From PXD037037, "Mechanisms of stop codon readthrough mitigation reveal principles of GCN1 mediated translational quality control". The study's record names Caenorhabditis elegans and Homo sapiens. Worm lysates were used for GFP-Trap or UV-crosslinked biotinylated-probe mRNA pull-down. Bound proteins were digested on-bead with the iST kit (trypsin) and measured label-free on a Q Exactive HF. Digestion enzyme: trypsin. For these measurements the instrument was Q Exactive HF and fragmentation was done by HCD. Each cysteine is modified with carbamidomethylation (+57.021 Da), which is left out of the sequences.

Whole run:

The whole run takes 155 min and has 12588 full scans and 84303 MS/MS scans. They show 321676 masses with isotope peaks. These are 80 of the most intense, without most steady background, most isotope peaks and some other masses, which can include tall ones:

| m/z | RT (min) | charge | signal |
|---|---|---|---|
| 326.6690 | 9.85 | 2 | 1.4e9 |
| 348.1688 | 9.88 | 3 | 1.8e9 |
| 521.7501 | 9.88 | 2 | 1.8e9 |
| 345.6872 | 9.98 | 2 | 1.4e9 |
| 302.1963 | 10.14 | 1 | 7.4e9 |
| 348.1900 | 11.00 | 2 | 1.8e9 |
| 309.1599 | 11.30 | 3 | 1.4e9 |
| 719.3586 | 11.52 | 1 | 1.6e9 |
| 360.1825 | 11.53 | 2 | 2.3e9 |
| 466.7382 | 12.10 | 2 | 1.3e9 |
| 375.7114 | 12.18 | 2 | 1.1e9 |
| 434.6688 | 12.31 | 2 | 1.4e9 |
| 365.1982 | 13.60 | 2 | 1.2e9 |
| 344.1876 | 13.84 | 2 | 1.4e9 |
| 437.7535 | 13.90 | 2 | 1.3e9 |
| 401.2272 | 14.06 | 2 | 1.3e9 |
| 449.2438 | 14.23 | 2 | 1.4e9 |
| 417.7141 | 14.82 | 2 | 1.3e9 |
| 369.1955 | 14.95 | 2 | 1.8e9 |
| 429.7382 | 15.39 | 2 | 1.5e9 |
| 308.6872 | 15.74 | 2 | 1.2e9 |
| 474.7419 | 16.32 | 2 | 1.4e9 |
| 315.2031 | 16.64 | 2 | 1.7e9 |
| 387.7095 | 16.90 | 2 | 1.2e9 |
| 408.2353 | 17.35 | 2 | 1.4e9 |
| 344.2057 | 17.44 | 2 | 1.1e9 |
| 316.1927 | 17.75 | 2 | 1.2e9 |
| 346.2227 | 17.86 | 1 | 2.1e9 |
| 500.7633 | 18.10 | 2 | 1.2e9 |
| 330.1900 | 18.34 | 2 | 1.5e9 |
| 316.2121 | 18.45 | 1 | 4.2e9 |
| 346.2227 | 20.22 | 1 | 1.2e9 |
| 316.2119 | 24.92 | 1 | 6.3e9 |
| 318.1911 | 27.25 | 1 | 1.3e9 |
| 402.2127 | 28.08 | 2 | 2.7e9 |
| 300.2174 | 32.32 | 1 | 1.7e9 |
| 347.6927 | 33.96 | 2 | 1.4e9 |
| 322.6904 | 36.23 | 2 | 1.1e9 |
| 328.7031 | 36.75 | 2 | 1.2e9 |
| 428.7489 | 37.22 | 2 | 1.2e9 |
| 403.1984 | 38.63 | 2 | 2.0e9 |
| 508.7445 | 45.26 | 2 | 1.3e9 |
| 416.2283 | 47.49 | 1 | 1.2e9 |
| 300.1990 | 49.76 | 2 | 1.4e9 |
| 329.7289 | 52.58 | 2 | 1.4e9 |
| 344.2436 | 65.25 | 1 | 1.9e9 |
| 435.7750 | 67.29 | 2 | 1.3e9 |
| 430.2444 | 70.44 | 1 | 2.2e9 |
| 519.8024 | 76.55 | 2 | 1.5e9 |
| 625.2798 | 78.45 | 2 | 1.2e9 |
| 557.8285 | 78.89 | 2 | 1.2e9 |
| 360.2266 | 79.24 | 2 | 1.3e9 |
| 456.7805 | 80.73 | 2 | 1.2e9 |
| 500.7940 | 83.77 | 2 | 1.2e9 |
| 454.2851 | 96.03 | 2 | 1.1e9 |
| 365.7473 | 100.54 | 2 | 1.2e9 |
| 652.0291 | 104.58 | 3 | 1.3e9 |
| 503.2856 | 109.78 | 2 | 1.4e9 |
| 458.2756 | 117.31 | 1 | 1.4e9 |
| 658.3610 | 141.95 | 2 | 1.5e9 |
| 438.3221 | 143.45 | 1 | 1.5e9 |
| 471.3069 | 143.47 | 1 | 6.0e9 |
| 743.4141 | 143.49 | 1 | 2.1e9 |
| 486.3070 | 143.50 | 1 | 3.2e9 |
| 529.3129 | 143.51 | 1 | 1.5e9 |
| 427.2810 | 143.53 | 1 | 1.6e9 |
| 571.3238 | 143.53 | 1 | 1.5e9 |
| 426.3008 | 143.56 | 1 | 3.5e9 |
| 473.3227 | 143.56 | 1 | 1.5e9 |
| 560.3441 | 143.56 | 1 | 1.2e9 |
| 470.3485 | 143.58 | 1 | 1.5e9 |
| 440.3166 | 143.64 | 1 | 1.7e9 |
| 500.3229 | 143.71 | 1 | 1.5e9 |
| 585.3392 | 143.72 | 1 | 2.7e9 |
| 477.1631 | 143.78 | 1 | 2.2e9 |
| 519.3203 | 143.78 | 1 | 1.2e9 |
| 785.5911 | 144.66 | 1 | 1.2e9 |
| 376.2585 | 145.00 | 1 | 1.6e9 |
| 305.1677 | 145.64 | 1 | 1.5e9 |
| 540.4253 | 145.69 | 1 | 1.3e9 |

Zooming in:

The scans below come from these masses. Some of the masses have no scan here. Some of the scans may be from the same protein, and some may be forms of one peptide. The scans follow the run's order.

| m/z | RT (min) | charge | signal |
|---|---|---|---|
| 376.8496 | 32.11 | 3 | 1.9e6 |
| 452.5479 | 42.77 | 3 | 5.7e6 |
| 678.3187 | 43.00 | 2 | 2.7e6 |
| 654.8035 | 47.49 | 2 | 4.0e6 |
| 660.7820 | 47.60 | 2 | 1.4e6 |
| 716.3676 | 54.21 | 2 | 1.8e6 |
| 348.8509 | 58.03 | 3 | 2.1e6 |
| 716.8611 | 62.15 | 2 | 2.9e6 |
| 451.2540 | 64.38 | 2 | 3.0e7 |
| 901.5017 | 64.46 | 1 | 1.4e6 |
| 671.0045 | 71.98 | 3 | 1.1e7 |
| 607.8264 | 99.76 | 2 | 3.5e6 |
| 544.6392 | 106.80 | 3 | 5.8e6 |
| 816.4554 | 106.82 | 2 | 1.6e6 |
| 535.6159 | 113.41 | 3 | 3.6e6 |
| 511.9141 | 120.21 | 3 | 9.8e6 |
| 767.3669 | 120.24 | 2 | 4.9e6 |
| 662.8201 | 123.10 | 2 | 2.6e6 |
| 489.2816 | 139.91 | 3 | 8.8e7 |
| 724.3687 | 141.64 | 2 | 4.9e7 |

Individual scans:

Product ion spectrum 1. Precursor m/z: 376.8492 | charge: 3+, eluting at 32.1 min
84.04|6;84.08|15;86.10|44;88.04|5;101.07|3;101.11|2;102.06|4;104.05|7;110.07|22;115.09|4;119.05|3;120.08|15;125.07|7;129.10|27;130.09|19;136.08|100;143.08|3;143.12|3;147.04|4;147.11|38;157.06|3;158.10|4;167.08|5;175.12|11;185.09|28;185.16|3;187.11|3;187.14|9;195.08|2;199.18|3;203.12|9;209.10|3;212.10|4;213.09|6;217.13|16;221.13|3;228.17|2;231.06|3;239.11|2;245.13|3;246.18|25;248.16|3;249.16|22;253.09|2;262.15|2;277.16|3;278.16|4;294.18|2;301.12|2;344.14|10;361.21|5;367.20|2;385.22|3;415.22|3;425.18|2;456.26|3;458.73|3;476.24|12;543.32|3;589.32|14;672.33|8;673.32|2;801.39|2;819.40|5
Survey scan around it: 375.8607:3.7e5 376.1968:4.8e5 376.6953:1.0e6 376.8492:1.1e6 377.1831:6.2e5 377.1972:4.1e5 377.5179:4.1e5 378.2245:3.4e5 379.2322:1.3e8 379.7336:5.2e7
Annotation:
147.11 y1
248.16 y2
385.22 y3
456.26 y4
672.33 y6
819.40 y7
458.73 y8(2+)
213.09 b2
129.10 y1-H2O
130.09 y1-NH3
367.20 y3-H2O
801.39 y7-H2O
195.08 b2-H2O
88.04 a1
185.09 a2
425.18 int SEAH
84.04 imm(E-H2O)
84.08 imm(K-NH3)
101.11 imm(K)
102.06 imm(E)
110.07 imm(H)
120.08 imm(F)
Best match: DPPFSEAHTK
Confidence: very high, 99%
Competing matches: none found
From: Amidase domain-containing protein (CELE_Y53F4B.18, Q9NAB7)

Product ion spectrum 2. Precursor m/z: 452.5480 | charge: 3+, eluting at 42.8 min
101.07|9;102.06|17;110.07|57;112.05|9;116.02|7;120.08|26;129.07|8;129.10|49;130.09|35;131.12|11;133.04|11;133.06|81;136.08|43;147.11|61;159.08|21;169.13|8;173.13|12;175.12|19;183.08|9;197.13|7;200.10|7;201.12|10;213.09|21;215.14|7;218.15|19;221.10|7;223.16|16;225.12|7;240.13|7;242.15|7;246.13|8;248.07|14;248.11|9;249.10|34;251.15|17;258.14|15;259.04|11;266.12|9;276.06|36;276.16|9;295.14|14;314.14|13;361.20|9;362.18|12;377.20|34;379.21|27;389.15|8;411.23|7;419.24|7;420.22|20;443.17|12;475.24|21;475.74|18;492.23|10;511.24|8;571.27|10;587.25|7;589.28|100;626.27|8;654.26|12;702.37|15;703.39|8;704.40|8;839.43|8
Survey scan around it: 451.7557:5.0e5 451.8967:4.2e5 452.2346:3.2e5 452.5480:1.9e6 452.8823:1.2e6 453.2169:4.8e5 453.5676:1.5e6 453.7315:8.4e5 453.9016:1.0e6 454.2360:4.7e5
Annotation:
147.11 y1
276.16 y2
377.20 y3
492.23 y4
589.28 y5
295.14 y5(2+)
702.37 y6
839.43 y7
276.06 b2
389.15 b3
654.26 b5
129.10 y1-H2O
130.09 y1-NH3
258.14 y2-H2O
571.27 y5-H2O
475.24 y8-H2O(2+)
475.74 y8-NH3(2+)
248.07 a2
626.27 a5
213.09 int PD
223.16 int HI-CO
242.15 int IQ
251.15 int HI
266.12 int QH
314.14 int PDT
379.21 int IQH
443.17 int PDTE
101.07 imm(Q)
102.06 imm(E)
110.07 imm(H)
133.04 imm(C(cam))
Best match: DCIQHIPDTEK
Confidence: very high, 99%
Competing matches: none found
From: Phosphoethanolamine N-methyltransferase 2 (pmt-2, Q22993)

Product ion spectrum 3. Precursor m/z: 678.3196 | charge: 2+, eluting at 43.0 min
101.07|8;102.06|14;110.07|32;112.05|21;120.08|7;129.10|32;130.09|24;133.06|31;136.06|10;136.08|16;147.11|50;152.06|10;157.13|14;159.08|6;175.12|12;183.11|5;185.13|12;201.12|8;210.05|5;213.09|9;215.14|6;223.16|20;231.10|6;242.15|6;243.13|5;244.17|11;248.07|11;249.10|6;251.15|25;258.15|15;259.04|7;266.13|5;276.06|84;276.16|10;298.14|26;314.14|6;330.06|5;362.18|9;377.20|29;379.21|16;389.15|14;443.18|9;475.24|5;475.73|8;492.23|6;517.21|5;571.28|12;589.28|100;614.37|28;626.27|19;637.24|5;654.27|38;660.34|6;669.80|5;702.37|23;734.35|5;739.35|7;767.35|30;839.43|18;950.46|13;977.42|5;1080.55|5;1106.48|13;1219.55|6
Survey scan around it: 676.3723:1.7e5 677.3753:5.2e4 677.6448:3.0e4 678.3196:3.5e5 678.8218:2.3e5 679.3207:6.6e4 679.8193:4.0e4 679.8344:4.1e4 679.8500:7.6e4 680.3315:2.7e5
Same neutral mass as scan 2, at another charge and at about the same time. Recurring here: scan 2's b5, y1, y2, y3, y4, y5, y6 and y7.
Annotation:
147.11 y1
276.16 y2
377.20 y3
492.23 y4
589.28 y5
702.37 y6
839.43 y7
276.06 b2
389.15 b3
517.21 b4
654.27 b5
767.35 b6
129.10 y1-H2O
130.09 y1-NH3
258.15 y2-H2O
571.28 y5-H2O
950.46 y8-NH3
475.24 y8-H2O(2+)
475.73 y8-NH3(2+)
637.24 b5-NH3
248.07 a2
626.27 a5
739.35 a6
669.80 parent-NH3(2+)
213.09 int PD
223.16 int HI-CO
231.10 int TE
242.15 int IQ
251.15 int HI
266.13 int QH
314.14 int PDT
379.21 int IQH
443.18 int PDTE
101.07 imm(Q)
102.06 imm(E)
110.07 imm(H)
Best match: DCIQHIPDTEK
Confidence: very high, 99%
Competing matches: none found
From: Phosphoethanolamine N-methyltransferase 2 (pmt-2, Q22993)

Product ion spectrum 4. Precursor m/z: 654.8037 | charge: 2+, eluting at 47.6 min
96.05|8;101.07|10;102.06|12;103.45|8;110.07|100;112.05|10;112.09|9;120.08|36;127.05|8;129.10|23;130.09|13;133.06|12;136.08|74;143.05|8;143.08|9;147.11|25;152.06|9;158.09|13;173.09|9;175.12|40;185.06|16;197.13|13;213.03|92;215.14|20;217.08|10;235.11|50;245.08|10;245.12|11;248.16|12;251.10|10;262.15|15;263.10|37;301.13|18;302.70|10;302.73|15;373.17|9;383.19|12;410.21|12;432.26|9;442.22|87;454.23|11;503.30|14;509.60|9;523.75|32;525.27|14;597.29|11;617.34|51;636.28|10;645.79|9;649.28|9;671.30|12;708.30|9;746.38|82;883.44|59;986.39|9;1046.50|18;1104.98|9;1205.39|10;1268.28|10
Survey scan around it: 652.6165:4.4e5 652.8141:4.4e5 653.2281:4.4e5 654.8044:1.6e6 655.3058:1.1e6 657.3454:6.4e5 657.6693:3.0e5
Annotation:
175.12 y1
262.15 y2
432.26 y4
503.30 y5
617.34 y6
746.38 y7
883.44 y8
442.22 y8(2+)
1046.50 y9
523.75 y9(2+)
597.29 y10(2+)
263.10 b2
158.09 y1-NH3
245.12 y2-NH3
235.11 a2
645.79 parent-H2O(2+)
143.08 int AA
301.13 int YH
102.06 imm(E)
110.07 imm(H)
112.09 imm(R-NH3)
120.08 imm(F)
136.08 imm(Y)
Best match: DFYHENAAVSR
Confidence: very high, 99%
Competing matches: none found
From: RNA helicase (ddx-17, Q9XUW5)

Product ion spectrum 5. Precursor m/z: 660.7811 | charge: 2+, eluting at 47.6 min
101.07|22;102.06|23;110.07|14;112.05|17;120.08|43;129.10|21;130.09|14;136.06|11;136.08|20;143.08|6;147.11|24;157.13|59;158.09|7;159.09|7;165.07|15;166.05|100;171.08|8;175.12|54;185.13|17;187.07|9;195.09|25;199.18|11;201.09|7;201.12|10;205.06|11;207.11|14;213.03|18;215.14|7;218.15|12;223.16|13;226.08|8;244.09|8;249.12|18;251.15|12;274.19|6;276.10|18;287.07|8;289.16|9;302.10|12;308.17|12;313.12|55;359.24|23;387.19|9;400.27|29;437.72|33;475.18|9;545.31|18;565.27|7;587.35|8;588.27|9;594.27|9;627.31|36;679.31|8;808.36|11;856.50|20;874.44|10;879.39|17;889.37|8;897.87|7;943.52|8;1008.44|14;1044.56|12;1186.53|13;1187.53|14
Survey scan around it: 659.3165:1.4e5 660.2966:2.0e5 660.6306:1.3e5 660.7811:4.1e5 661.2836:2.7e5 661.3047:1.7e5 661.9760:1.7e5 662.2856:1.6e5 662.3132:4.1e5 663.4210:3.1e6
Annotation:
166.05 y1
313.12 y2
195.09 b2
308.17 b3
565.27 b5
679.31 b6
808.36 b7
879.39 b8
1008.44 b9
249.12 y2-CH4SO
101.07 imm(Q)
102.06 imm(E)
110.07 imm(H)
120.08 imm(F)
Best match: GHLEQNEAEFM[+15.9949]
Confidence: very high, 99%
Competing matches: none found
From: Phosphoethanolamine N-methyltransferase 2 (pmt-2, Q22993)

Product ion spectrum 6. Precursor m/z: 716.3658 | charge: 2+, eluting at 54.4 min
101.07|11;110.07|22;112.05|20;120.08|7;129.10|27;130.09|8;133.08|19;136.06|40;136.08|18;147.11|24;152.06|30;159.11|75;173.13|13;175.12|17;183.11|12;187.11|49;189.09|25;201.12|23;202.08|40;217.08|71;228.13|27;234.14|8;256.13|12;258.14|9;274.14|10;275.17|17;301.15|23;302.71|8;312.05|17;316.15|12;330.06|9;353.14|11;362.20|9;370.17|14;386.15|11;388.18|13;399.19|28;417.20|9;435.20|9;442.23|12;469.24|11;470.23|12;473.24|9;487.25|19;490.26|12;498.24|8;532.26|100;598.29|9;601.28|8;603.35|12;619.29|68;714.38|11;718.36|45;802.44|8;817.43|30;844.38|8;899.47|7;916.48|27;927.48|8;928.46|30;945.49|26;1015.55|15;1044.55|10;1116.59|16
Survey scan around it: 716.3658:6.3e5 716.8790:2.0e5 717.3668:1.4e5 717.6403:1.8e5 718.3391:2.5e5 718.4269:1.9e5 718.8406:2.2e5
Annotation:
147.11 y1
275.17 y2
435.20 y3
532.26 y4
619.29 y5
718.36 y6
817.43 y7
945.49 y8
473.24 y8(2+)
1044.55 y9
187.11 b2
274.14 b3
388.18 b4
487.25 b5
714.38 b7
129.10 y1-H2O
130.09 y1-NH3
258.14 y2-NH3
601.28 y5-H2O
927.48 y8-H2O
928.46 y8-NH3
256.13 b3-H2O
370.17 b4-H2O
469.24 b5-H2O
470.23 b5-NH3
598.29 b6-NH3
159.11 a2
202.08 int SN
228.13 int VQ
301.15 int VSN
101.07 imm(Q)
Best match: SVSNVQVVSPCQK
Confidence: very high, 99%
Competing matches: none found
From: Phosphoethanolamine N-methyltransferase 2 (pmt-2, Q22993)

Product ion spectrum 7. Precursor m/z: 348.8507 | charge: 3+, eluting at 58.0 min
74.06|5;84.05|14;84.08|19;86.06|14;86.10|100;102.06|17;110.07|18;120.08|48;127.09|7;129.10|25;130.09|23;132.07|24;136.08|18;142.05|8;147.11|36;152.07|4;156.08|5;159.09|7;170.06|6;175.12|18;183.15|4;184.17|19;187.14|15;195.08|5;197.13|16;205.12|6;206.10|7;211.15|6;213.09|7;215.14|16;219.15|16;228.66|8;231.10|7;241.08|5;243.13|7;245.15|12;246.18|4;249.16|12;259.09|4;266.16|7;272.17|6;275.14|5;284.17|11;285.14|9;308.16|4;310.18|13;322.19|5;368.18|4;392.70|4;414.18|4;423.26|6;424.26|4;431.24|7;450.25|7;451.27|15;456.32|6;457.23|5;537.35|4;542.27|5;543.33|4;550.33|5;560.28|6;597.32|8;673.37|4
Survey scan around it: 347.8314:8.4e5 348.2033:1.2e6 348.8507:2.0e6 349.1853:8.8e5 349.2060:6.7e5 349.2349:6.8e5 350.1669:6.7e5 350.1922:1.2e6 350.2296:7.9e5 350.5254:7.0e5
Annotation:
147.11 y1
74.06 y1(2+)
284.17 y2
431.24 y3
560.28 y4
673.37 y5
243.13 b2
129.10 y1-H2O
130.09 y1-NH3
266.16 y2-H2O
542.27 y4-H2O
392.70 y6-H2O(2+)
457.23 y7-H2O(2+)
215.14 a2
414.18 int EFH
84.05 imm(E-H2O)
84.08 imm(K-NH3)
86.10 imm(L/I)
102.06 imm(E)
110.07 imm(H)
120.08 imm(F)
Best match: LEELEFHK
Confidence: very high, 99%
Competing matches: none found
From: RING-type domain-containing protein (CELE_T20F5.7, P91483)

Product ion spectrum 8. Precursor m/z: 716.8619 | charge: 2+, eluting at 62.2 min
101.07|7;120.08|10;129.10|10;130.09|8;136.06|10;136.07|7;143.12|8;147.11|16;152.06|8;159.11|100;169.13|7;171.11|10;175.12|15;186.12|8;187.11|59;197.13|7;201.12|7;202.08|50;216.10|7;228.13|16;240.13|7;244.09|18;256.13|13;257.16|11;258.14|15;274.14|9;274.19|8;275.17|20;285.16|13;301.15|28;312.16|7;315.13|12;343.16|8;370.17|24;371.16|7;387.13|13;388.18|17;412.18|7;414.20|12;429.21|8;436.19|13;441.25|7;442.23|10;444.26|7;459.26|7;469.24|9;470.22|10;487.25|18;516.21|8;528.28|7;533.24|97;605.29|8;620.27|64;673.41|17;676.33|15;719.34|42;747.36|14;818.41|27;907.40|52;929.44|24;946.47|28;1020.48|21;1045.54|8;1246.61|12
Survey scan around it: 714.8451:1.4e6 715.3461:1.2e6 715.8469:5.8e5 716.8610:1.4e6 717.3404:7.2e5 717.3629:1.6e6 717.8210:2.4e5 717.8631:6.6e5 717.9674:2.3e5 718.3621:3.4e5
Against scan 6, this peptide measures about 0.99 Da heavier. The peaks in common include scan 6's b2, b3, b4, b5 and y1. Moved by the same mass: scan 6's y3 to 436.19, y4 to 533.24, y5 to 620.27, y6 to 719.34, y7 to 818.41.
Annotation:
147.11 y1
436.19 y3
533.24 y4
620.27 y5
719.34 y6
818.41 y7
946.47 y8
1045.54 y9
1246.61 y11
187.11 b2
274.14 b3
388.18 b4
487.25 b5
129.10 y1-H2O
130.09 y1-NH3
258.14 y2-H2O
516.21 y4-NH3
929.44 y8-NH3
256.13 b3-H2O
370.17 b4-H2O
371.16 b4-NH3
469.24 b5-H2O
470.22 b5-NH3
159.11 a2
459.26 a5
202.08 int SN
228.13 int VQ
301.15 int VSN
387.13 int PCQ[+0.9840]
429.21 int SNVQ
441.25 int NVQV
101.07 imm(Q)
Best match: SVSNVQVVSPCQ[+0.9840]K
Confidence: high, 85%
Competing matches: none found
From: Phosphoethanolamine N-methyltransferase 2 (pmt-2, Q22993)

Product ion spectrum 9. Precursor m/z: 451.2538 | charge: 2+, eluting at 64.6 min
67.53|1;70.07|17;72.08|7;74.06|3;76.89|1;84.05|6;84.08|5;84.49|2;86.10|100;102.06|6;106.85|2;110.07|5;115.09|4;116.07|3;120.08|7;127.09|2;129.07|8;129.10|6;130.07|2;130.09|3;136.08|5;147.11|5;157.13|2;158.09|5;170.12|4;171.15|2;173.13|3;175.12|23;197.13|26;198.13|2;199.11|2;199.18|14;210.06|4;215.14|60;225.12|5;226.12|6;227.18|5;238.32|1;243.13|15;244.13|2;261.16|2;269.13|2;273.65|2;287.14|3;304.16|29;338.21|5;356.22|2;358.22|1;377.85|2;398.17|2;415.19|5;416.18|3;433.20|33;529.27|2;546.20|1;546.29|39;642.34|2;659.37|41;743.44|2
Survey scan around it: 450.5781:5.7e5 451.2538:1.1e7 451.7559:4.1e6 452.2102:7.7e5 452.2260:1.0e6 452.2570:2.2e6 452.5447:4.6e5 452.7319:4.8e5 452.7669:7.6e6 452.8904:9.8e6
Annotation:
175.12 y1
304.16 y2
433.20 y3
546.29 y4
273.65 y4(2+)
659.37 y5
243.13 b2
356.22 b3
158.09 y1-NH3
287.14 y2-NH3
415.19 y3-H2O
416.18 y3-NH3
529.27 y4-NH3
225.12 b2-H2O
338.21 b3-H2O
102.06 a1
215.14 a2
199.18 int IL-CO
227.18 int IL
84.05 imm(E-H2O)
86.10 imm(L/I)
Best match: EILLEER
Confidence: high, 95%
Competing matches: none found
From: Phosphoethanolamine N-methyltransferase 2 (pmt-2, Q22993) (or a close relative)

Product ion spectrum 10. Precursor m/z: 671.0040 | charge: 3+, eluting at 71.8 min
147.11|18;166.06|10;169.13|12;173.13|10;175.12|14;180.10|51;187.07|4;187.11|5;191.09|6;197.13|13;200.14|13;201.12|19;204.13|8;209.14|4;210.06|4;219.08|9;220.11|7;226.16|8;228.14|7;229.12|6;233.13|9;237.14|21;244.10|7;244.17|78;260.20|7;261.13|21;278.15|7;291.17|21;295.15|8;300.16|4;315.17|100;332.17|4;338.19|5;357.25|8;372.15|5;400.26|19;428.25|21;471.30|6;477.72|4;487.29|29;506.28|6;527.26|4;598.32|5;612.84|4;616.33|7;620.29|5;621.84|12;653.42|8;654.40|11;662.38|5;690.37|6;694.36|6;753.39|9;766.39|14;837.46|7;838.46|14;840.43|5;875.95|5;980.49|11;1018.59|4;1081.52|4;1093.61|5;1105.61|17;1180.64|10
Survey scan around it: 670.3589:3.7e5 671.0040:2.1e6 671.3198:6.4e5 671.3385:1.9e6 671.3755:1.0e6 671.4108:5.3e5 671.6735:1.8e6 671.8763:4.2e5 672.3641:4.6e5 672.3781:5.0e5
Annotation:
147.11 y1
204.13 y2
291.17 y3
487.29 y5
616.33 y6
753.39 y7
1093.61 y10
1180.64 y11
690.37 y13(2+)
840.43 y16(2+)
875.95 y17(2+)
261.13 b2
332.17 b3
187.11 y2-NH3
598.32 y6-H2O
300.16 y6-NH3(2+)
197.13 b2-CH4SO
233.13 a2
315.17 int SLN
372.15 int AGEN
428.25 int SLNL
Best match: IM[+15.9949]AGENAQSLNLHEPVSGK
Confidence: very high, 99%
Competing matches: none found
From: Amidase domain-containing protein (CELE_Y53F4B.18, Q9NAB7)

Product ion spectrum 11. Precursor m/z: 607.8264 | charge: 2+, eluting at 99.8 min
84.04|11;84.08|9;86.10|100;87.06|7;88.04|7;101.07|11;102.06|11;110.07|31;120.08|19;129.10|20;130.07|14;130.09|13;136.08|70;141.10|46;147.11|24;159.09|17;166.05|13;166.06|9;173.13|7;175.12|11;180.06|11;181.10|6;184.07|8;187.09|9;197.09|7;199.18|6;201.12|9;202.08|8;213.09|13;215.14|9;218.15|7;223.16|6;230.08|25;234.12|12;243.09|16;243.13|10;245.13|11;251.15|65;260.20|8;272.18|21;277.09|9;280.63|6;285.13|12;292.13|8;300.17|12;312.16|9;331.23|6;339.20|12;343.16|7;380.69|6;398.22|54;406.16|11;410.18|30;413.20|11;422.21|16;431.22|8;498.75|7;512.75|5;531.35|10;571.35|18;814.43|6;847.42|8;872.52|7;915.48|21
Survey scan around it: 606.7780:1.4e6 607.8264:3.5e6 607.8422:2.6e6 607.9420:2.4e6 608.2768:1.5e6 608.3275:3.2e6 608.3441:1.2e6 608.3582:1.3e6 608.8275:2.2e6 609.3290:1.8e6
Annotation:
147.11 y1
260.20 y2
571.35 y5
814.43 y7
915.48 y8
300.17 b2
129.10 y1-H2O
130.09 y1-NH3
272.18 a2
312.16 int PDV
84.04 imm(E-H2O)
84.08 imm(K-NH3)
86.10 imm(L/I)
87.06 imm(N)
88.04 imm(D)
102.06 imm(E)
159.09 imm(W)
Best match: LWTNEPDVLK
Confidence: very high, 99%
Competing matches: none found
From: Death domain-containing protein (thoc-1, Q9N5E3)
Another precursor seems to contribute: NDINNISLLAK [z=2] - y2 218.15, b2 230.08, y3 331.23, b3 343.16, y5 531.35, y8 872.52

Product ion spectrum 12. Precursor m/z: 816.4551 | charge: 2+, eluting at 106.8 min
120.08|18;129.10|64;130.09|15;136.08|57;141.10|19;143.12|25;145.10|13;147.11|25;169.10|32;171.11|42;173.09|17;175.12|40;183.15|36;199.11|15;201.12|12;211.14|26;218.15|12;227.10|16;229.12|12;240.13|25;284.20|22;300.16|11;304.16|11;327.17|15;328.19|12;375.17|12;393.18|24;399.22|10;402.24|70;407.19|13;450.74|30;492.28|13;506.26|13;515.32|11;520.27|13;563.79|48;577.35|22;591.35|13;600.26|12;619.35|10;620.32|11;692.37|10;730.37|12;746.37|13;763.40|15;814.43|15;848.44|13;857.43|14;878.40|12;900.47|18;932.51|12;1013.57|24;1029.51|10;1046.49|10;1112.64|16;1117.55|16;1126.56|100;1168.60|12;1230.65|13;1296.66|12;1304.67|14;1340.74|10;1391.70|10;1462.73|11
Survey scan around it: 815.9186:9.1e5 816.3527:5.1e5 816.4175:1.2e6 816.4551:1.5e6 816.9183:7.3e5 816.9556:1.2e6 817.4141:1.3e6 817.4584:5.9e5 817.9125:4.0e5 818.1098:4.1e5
Annotation:
147.11 y1
218.15 y2
402.24 y4
515.32 y5
1013.57 y10
1112.64 y11
1340.74 y13
407.19 b3
520.27 b4
619.35 b5
1230.65 b11
129.10 y1-H2O
130.09 y1-NH3
201.12 y2-NH3
399.22 y8-NH3(2+)
492.28 a4
591.35 a5
284.20 int IVA
300.16 int GIE
328.19 int DIV
136.08 imm(Y)
Best match: KYDIVAQGIELPSAK
Confidence: very high, 99%
Competing matches: none found
From: Amidase domain-containing protein (CELE_Y53F4B.18, Q9NAB7)
Another precursor seems to contribute: TAYGLPEHADAFALR [z=2] - b2 173.09, y1 175.12, b4 393.18, b5 506.26, y5 577.35, y6 692.37, y7 763.40, y8 900.47, y9 1029.51, y10 1126.56, y12 1296.66

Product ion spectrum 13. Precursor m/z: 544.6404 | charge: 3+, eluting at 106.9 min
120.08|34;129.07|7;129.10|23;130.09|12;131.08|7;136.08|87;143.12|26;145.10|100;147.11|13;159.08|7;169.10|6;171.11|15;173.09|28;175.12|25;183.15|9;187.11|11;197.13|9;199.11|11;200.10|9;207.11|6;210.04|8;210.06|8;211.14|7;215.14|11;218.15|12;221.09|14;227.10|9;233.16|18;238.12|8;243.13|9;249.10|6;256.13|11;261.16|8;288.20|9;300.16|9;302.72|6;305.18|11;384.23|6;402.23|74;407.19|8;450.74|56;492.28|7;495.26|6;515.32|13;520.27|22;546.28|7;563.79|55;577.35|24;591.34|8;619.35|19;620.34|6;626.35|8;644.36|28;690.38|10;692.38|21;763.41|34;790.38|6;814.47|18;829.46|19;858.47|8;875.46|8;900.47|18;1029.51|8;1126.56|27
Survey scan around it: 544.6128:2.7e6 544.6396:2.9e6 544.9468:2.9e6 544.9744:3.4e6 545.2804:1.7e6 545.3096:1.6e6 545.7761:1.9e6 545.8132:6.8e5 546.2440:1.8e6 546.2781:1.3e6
Same neutral mass as scan 12, in a different charge state and at about the same time. Shared peaks include scan 12's b3, b4, b5, y1, y2, y4 and y5.
Annotation:
147.11 y1
218.15 y2
305.18 y3
402.23 y4
515.32 y5
644.36 y6
814.47 y8
407.19 b3
520.27 b4
619.35 b5
690.38 b6
875.46 b8
129.10 y1-H2O
130.09 y1-NH3
384.23 y4-H2O
626.35 y6-H2O
492.28 a4
238.12 int PSA-H2O
256.13 int PSA
300.16 int GIE
136.08 imm(Y)
Best match: KYDIVAQGIELPSAK
Confidence: very high, 99%
Competing matches: none found
From: Amidase domain-containing protein (CELE_Y53F4B.18, Q9NAB7)
Another precursor seems to contribute: TAYGLPEHADAFALR [z=3] - b2 173.09, y1 175.12, y2 288.20, y5 577.35, y6 692.38, y7 763.41, y8 900.47, y9 1029.51, y10 1126.56

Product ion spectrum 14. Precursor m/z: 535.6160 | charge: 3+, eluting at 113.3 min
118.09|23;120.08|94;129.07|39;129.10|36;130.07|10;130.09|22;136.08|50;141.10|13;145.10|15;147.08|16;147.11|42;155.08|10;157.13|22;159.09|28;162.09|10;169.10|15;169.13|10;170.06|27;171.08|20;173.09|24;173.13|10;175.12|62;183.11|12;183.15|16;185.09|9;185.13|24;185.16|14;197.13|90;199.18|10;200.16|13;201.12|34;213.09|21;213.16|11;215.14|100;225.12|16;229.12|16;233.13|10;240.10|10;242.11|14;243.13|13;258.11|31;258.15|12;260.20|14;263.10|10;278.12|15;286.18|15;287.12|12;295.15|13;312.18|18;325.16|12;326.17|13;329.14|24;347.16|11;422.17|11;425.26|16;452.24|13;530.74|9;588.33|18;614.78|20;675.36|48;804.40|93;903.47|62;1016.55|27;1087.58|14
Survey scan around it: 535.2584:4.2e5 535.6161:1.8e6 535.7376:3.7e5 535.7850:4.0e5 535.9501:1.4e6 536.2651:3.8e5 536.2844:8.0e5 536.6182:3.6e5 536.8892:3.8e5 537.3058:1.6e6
Annotation:
175.12 y1
312.18 y2
425.26 y3
588.33 y4
675.36 y5
804.40 y6
903.47 y7
452.24 y7(2+)
1016.55 y8
1087.58 y9
243.13 b2
295.15 y2-NH3
225.12 b2-H2O
215.14 a2
286.18 int TAL
347.16 int SSTA
136.08 imm(Y)
Best match: EISSTALVESYIHR
Confidence: very high, 99%
Competing matches: none found
From: Amidase domain-containing protein (CELE_Y53F4B.18, Q9NAB7)

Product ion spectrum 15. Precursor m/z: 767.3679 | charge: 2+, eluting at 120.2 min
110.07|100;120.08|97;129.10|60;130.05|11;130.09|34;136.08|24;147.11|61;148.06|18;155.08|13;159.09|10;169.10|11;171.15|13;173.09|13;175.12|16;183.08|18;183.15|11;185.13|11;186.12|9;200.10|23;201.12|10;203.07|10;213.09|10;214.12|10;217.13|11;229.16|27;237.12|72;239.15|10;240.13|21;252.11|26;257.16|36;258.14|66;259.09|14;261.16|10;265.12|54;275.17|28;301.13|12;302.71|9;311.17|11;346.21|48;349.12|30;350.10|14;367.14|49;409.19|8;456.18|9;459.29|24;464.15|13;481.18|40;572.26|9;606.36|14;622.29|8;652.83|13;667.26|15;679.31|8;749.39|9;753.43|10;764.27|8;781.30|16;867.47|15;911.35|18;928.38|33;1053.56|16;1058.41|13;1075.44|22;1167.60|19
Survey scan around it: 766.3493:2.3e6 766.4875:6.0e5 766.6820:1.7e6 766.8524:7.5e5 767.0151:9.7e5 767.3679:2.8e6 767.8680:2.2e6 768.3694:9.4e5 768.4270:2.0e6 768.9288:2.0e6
Annotation:
147.11 y1
275.17 y2
346.21 y3
459.29 y4
606.36 y5
753.43 y6
867.47 y7
1053.56 y8
1167.60 y9
652.83 y10(2+)
367.14 b3
481.18 b4
667.26 b5
781.30 b6
928.38 b7
1075.44 b8
129.10 y1-H2O
130.09 y1-NH3
257.16 y2-H2O
258.14 y2-NH3
349.12 b3-H2O
350.10 b3-NH3
464.15 b4-NH3
764.27 b6-NH3
911.35 b7-NH3
456.18 b7-NH3(2+)
1058.41 b8-NH3
185.13 int LA
200.10 int AQ
252.11 int NH
261.16 int FL
301.13 int NW
409.19 int NFF
110.07 imm(H)
120.08 imm(F)
159.09 imm(W)
Best match: DNHNWNFFLAQK
Confidence: very high, 99%
Competing matches: none found
From: Phosphoethanolamine N-methyltransferase 2 (pmt-2, Q22993)

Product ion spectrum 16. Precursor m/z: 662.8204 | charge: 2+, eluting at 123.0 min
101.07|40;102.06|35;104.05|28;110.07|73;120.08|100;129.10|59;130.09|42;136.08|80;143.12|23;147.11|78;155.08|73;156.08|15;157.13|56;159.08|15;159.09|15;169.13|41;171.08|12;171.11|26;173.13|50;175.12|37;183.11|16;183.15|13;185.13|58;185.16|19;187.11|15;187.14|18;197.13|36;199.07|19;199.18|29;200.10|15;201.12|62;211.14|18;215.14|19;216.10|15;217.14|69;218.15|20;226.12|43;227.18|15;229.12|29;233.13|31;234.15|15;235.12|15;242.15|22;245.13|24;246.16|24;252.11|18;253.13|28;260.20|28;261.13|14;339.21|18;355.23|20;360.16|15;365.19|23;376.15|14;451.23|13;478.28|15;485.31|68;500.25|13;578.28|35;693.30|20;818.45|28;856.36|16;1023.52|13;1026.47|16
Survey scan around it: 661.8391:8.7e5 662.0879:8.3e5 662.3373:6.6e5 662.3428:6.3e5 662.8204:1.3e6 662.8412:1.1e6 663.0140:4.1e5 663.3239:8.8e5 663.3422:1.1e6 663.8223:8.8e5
Annotation:
147.11 y1
260.20 y2
485.31 y4
818.45 y7
245.13 b2
360.16 b3
129.10 y1-H2O
130.09 y1-NH3
217.14 a2
339.21 int PQI
101.07 imm(Q)
102.06 imm(E)
104.05 imm(M)
120.08 imm(F)
Best match: MLDM[+15.9949]GFEPQIK
Confidence: high, 85%
Competing matches: M[+15.9949]LDMGFEPQIK (very low, 15%)
The doubt is over which residue is modified.
From: RNA helicase (ddx-17, Q9XUW5)

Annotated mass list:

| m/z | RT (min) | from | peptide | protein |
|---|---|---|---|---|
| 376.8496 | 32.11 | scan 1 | DPPFSEAHTK | Amidase domain-containing protein (Q9NAB7) |
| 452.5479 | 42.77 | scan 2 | DCIQHIPDTEK | pmt-2 |
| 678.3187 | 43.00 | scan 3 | DCIQHIPDTEK | pmt-2 |
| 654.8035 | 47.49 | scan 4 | DFYHENAAVSR | ddx-17 |
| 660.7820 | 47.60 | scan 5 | GHLEQNEAEFM[+15.9949] | pmt-2 |
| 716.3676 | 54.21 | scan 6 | SVSNVQVVSPCQK | pmt-2 |
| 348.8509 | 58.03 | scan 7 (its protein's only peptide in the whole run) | LEELEFHK | RING-type domain-containing protein (P91483) (rests on one peptide) |
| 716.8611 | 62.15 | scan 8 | SVSNVQVVSPCQ[+0.9840]K | pmt-2 |
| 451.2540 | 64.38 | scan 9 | EILLEER | pmt-2 (or a close relative) |
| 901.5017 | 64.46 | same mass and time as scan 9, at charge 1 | EILLEER | pmt-2 (or a close relative) |
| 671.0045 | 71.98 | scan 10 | IM[+15.9949]AGENAQSLNLHEPVSGK | Amidase domain-containing protein (Q9NAB7) |
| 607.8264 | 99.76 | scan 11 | LWTNEPDVLK | thoc-1 |
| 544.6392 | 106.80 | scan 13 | KYDIVAQGIELPSAK | Amidase domain-containing protein (Q9NAB7) |
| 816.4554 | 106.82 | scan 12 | KYDIVAQGIELPSAK | Amidase domain-containing protein (Q9NAB7) |
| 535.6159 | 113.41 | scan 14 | EISSTALVESYIHR | Amidase domain-containing protein (Q9NAB7) |
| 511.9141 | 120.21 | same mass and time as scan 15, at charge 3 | DNHNWNFFLAQK | pmt-2 |
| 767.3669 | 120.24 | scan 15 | DNHNWNFFLAQK | pmt-2 |
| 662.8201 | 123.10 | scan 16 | MLDM[+15.9949]GFEPQIK (site uncertain) | ddx-17 |
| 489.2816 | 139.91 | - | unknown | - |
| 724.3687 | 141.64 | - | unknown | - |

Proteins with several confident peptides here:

- Scans 1, 10, 12, 13 and 14: 4 peptides of Amidase domain-containing protein (CELE_Y53F4B.18, Q9NAB7). These scans cover residues 66-79, 288-306, 343-357 and 420-429 of its 535 residues.
- Scans 2, 3, 5, 6, 8, 9 and 15: 5 peptides of Phosphoethanolamine N-methyltransferase 2 (pmt-2, Q22993). These scans cover residues 22-34, 299-309, 380-397 and 422-433 of its 437 residues. 1 of the peptides could also come from a close relative.
- Scans 4 and 16: 2 peptides of RNA helicase (ddx-17, Q9XUW5). These scans cover residues 93-103 and 288-298 of its 561 residues.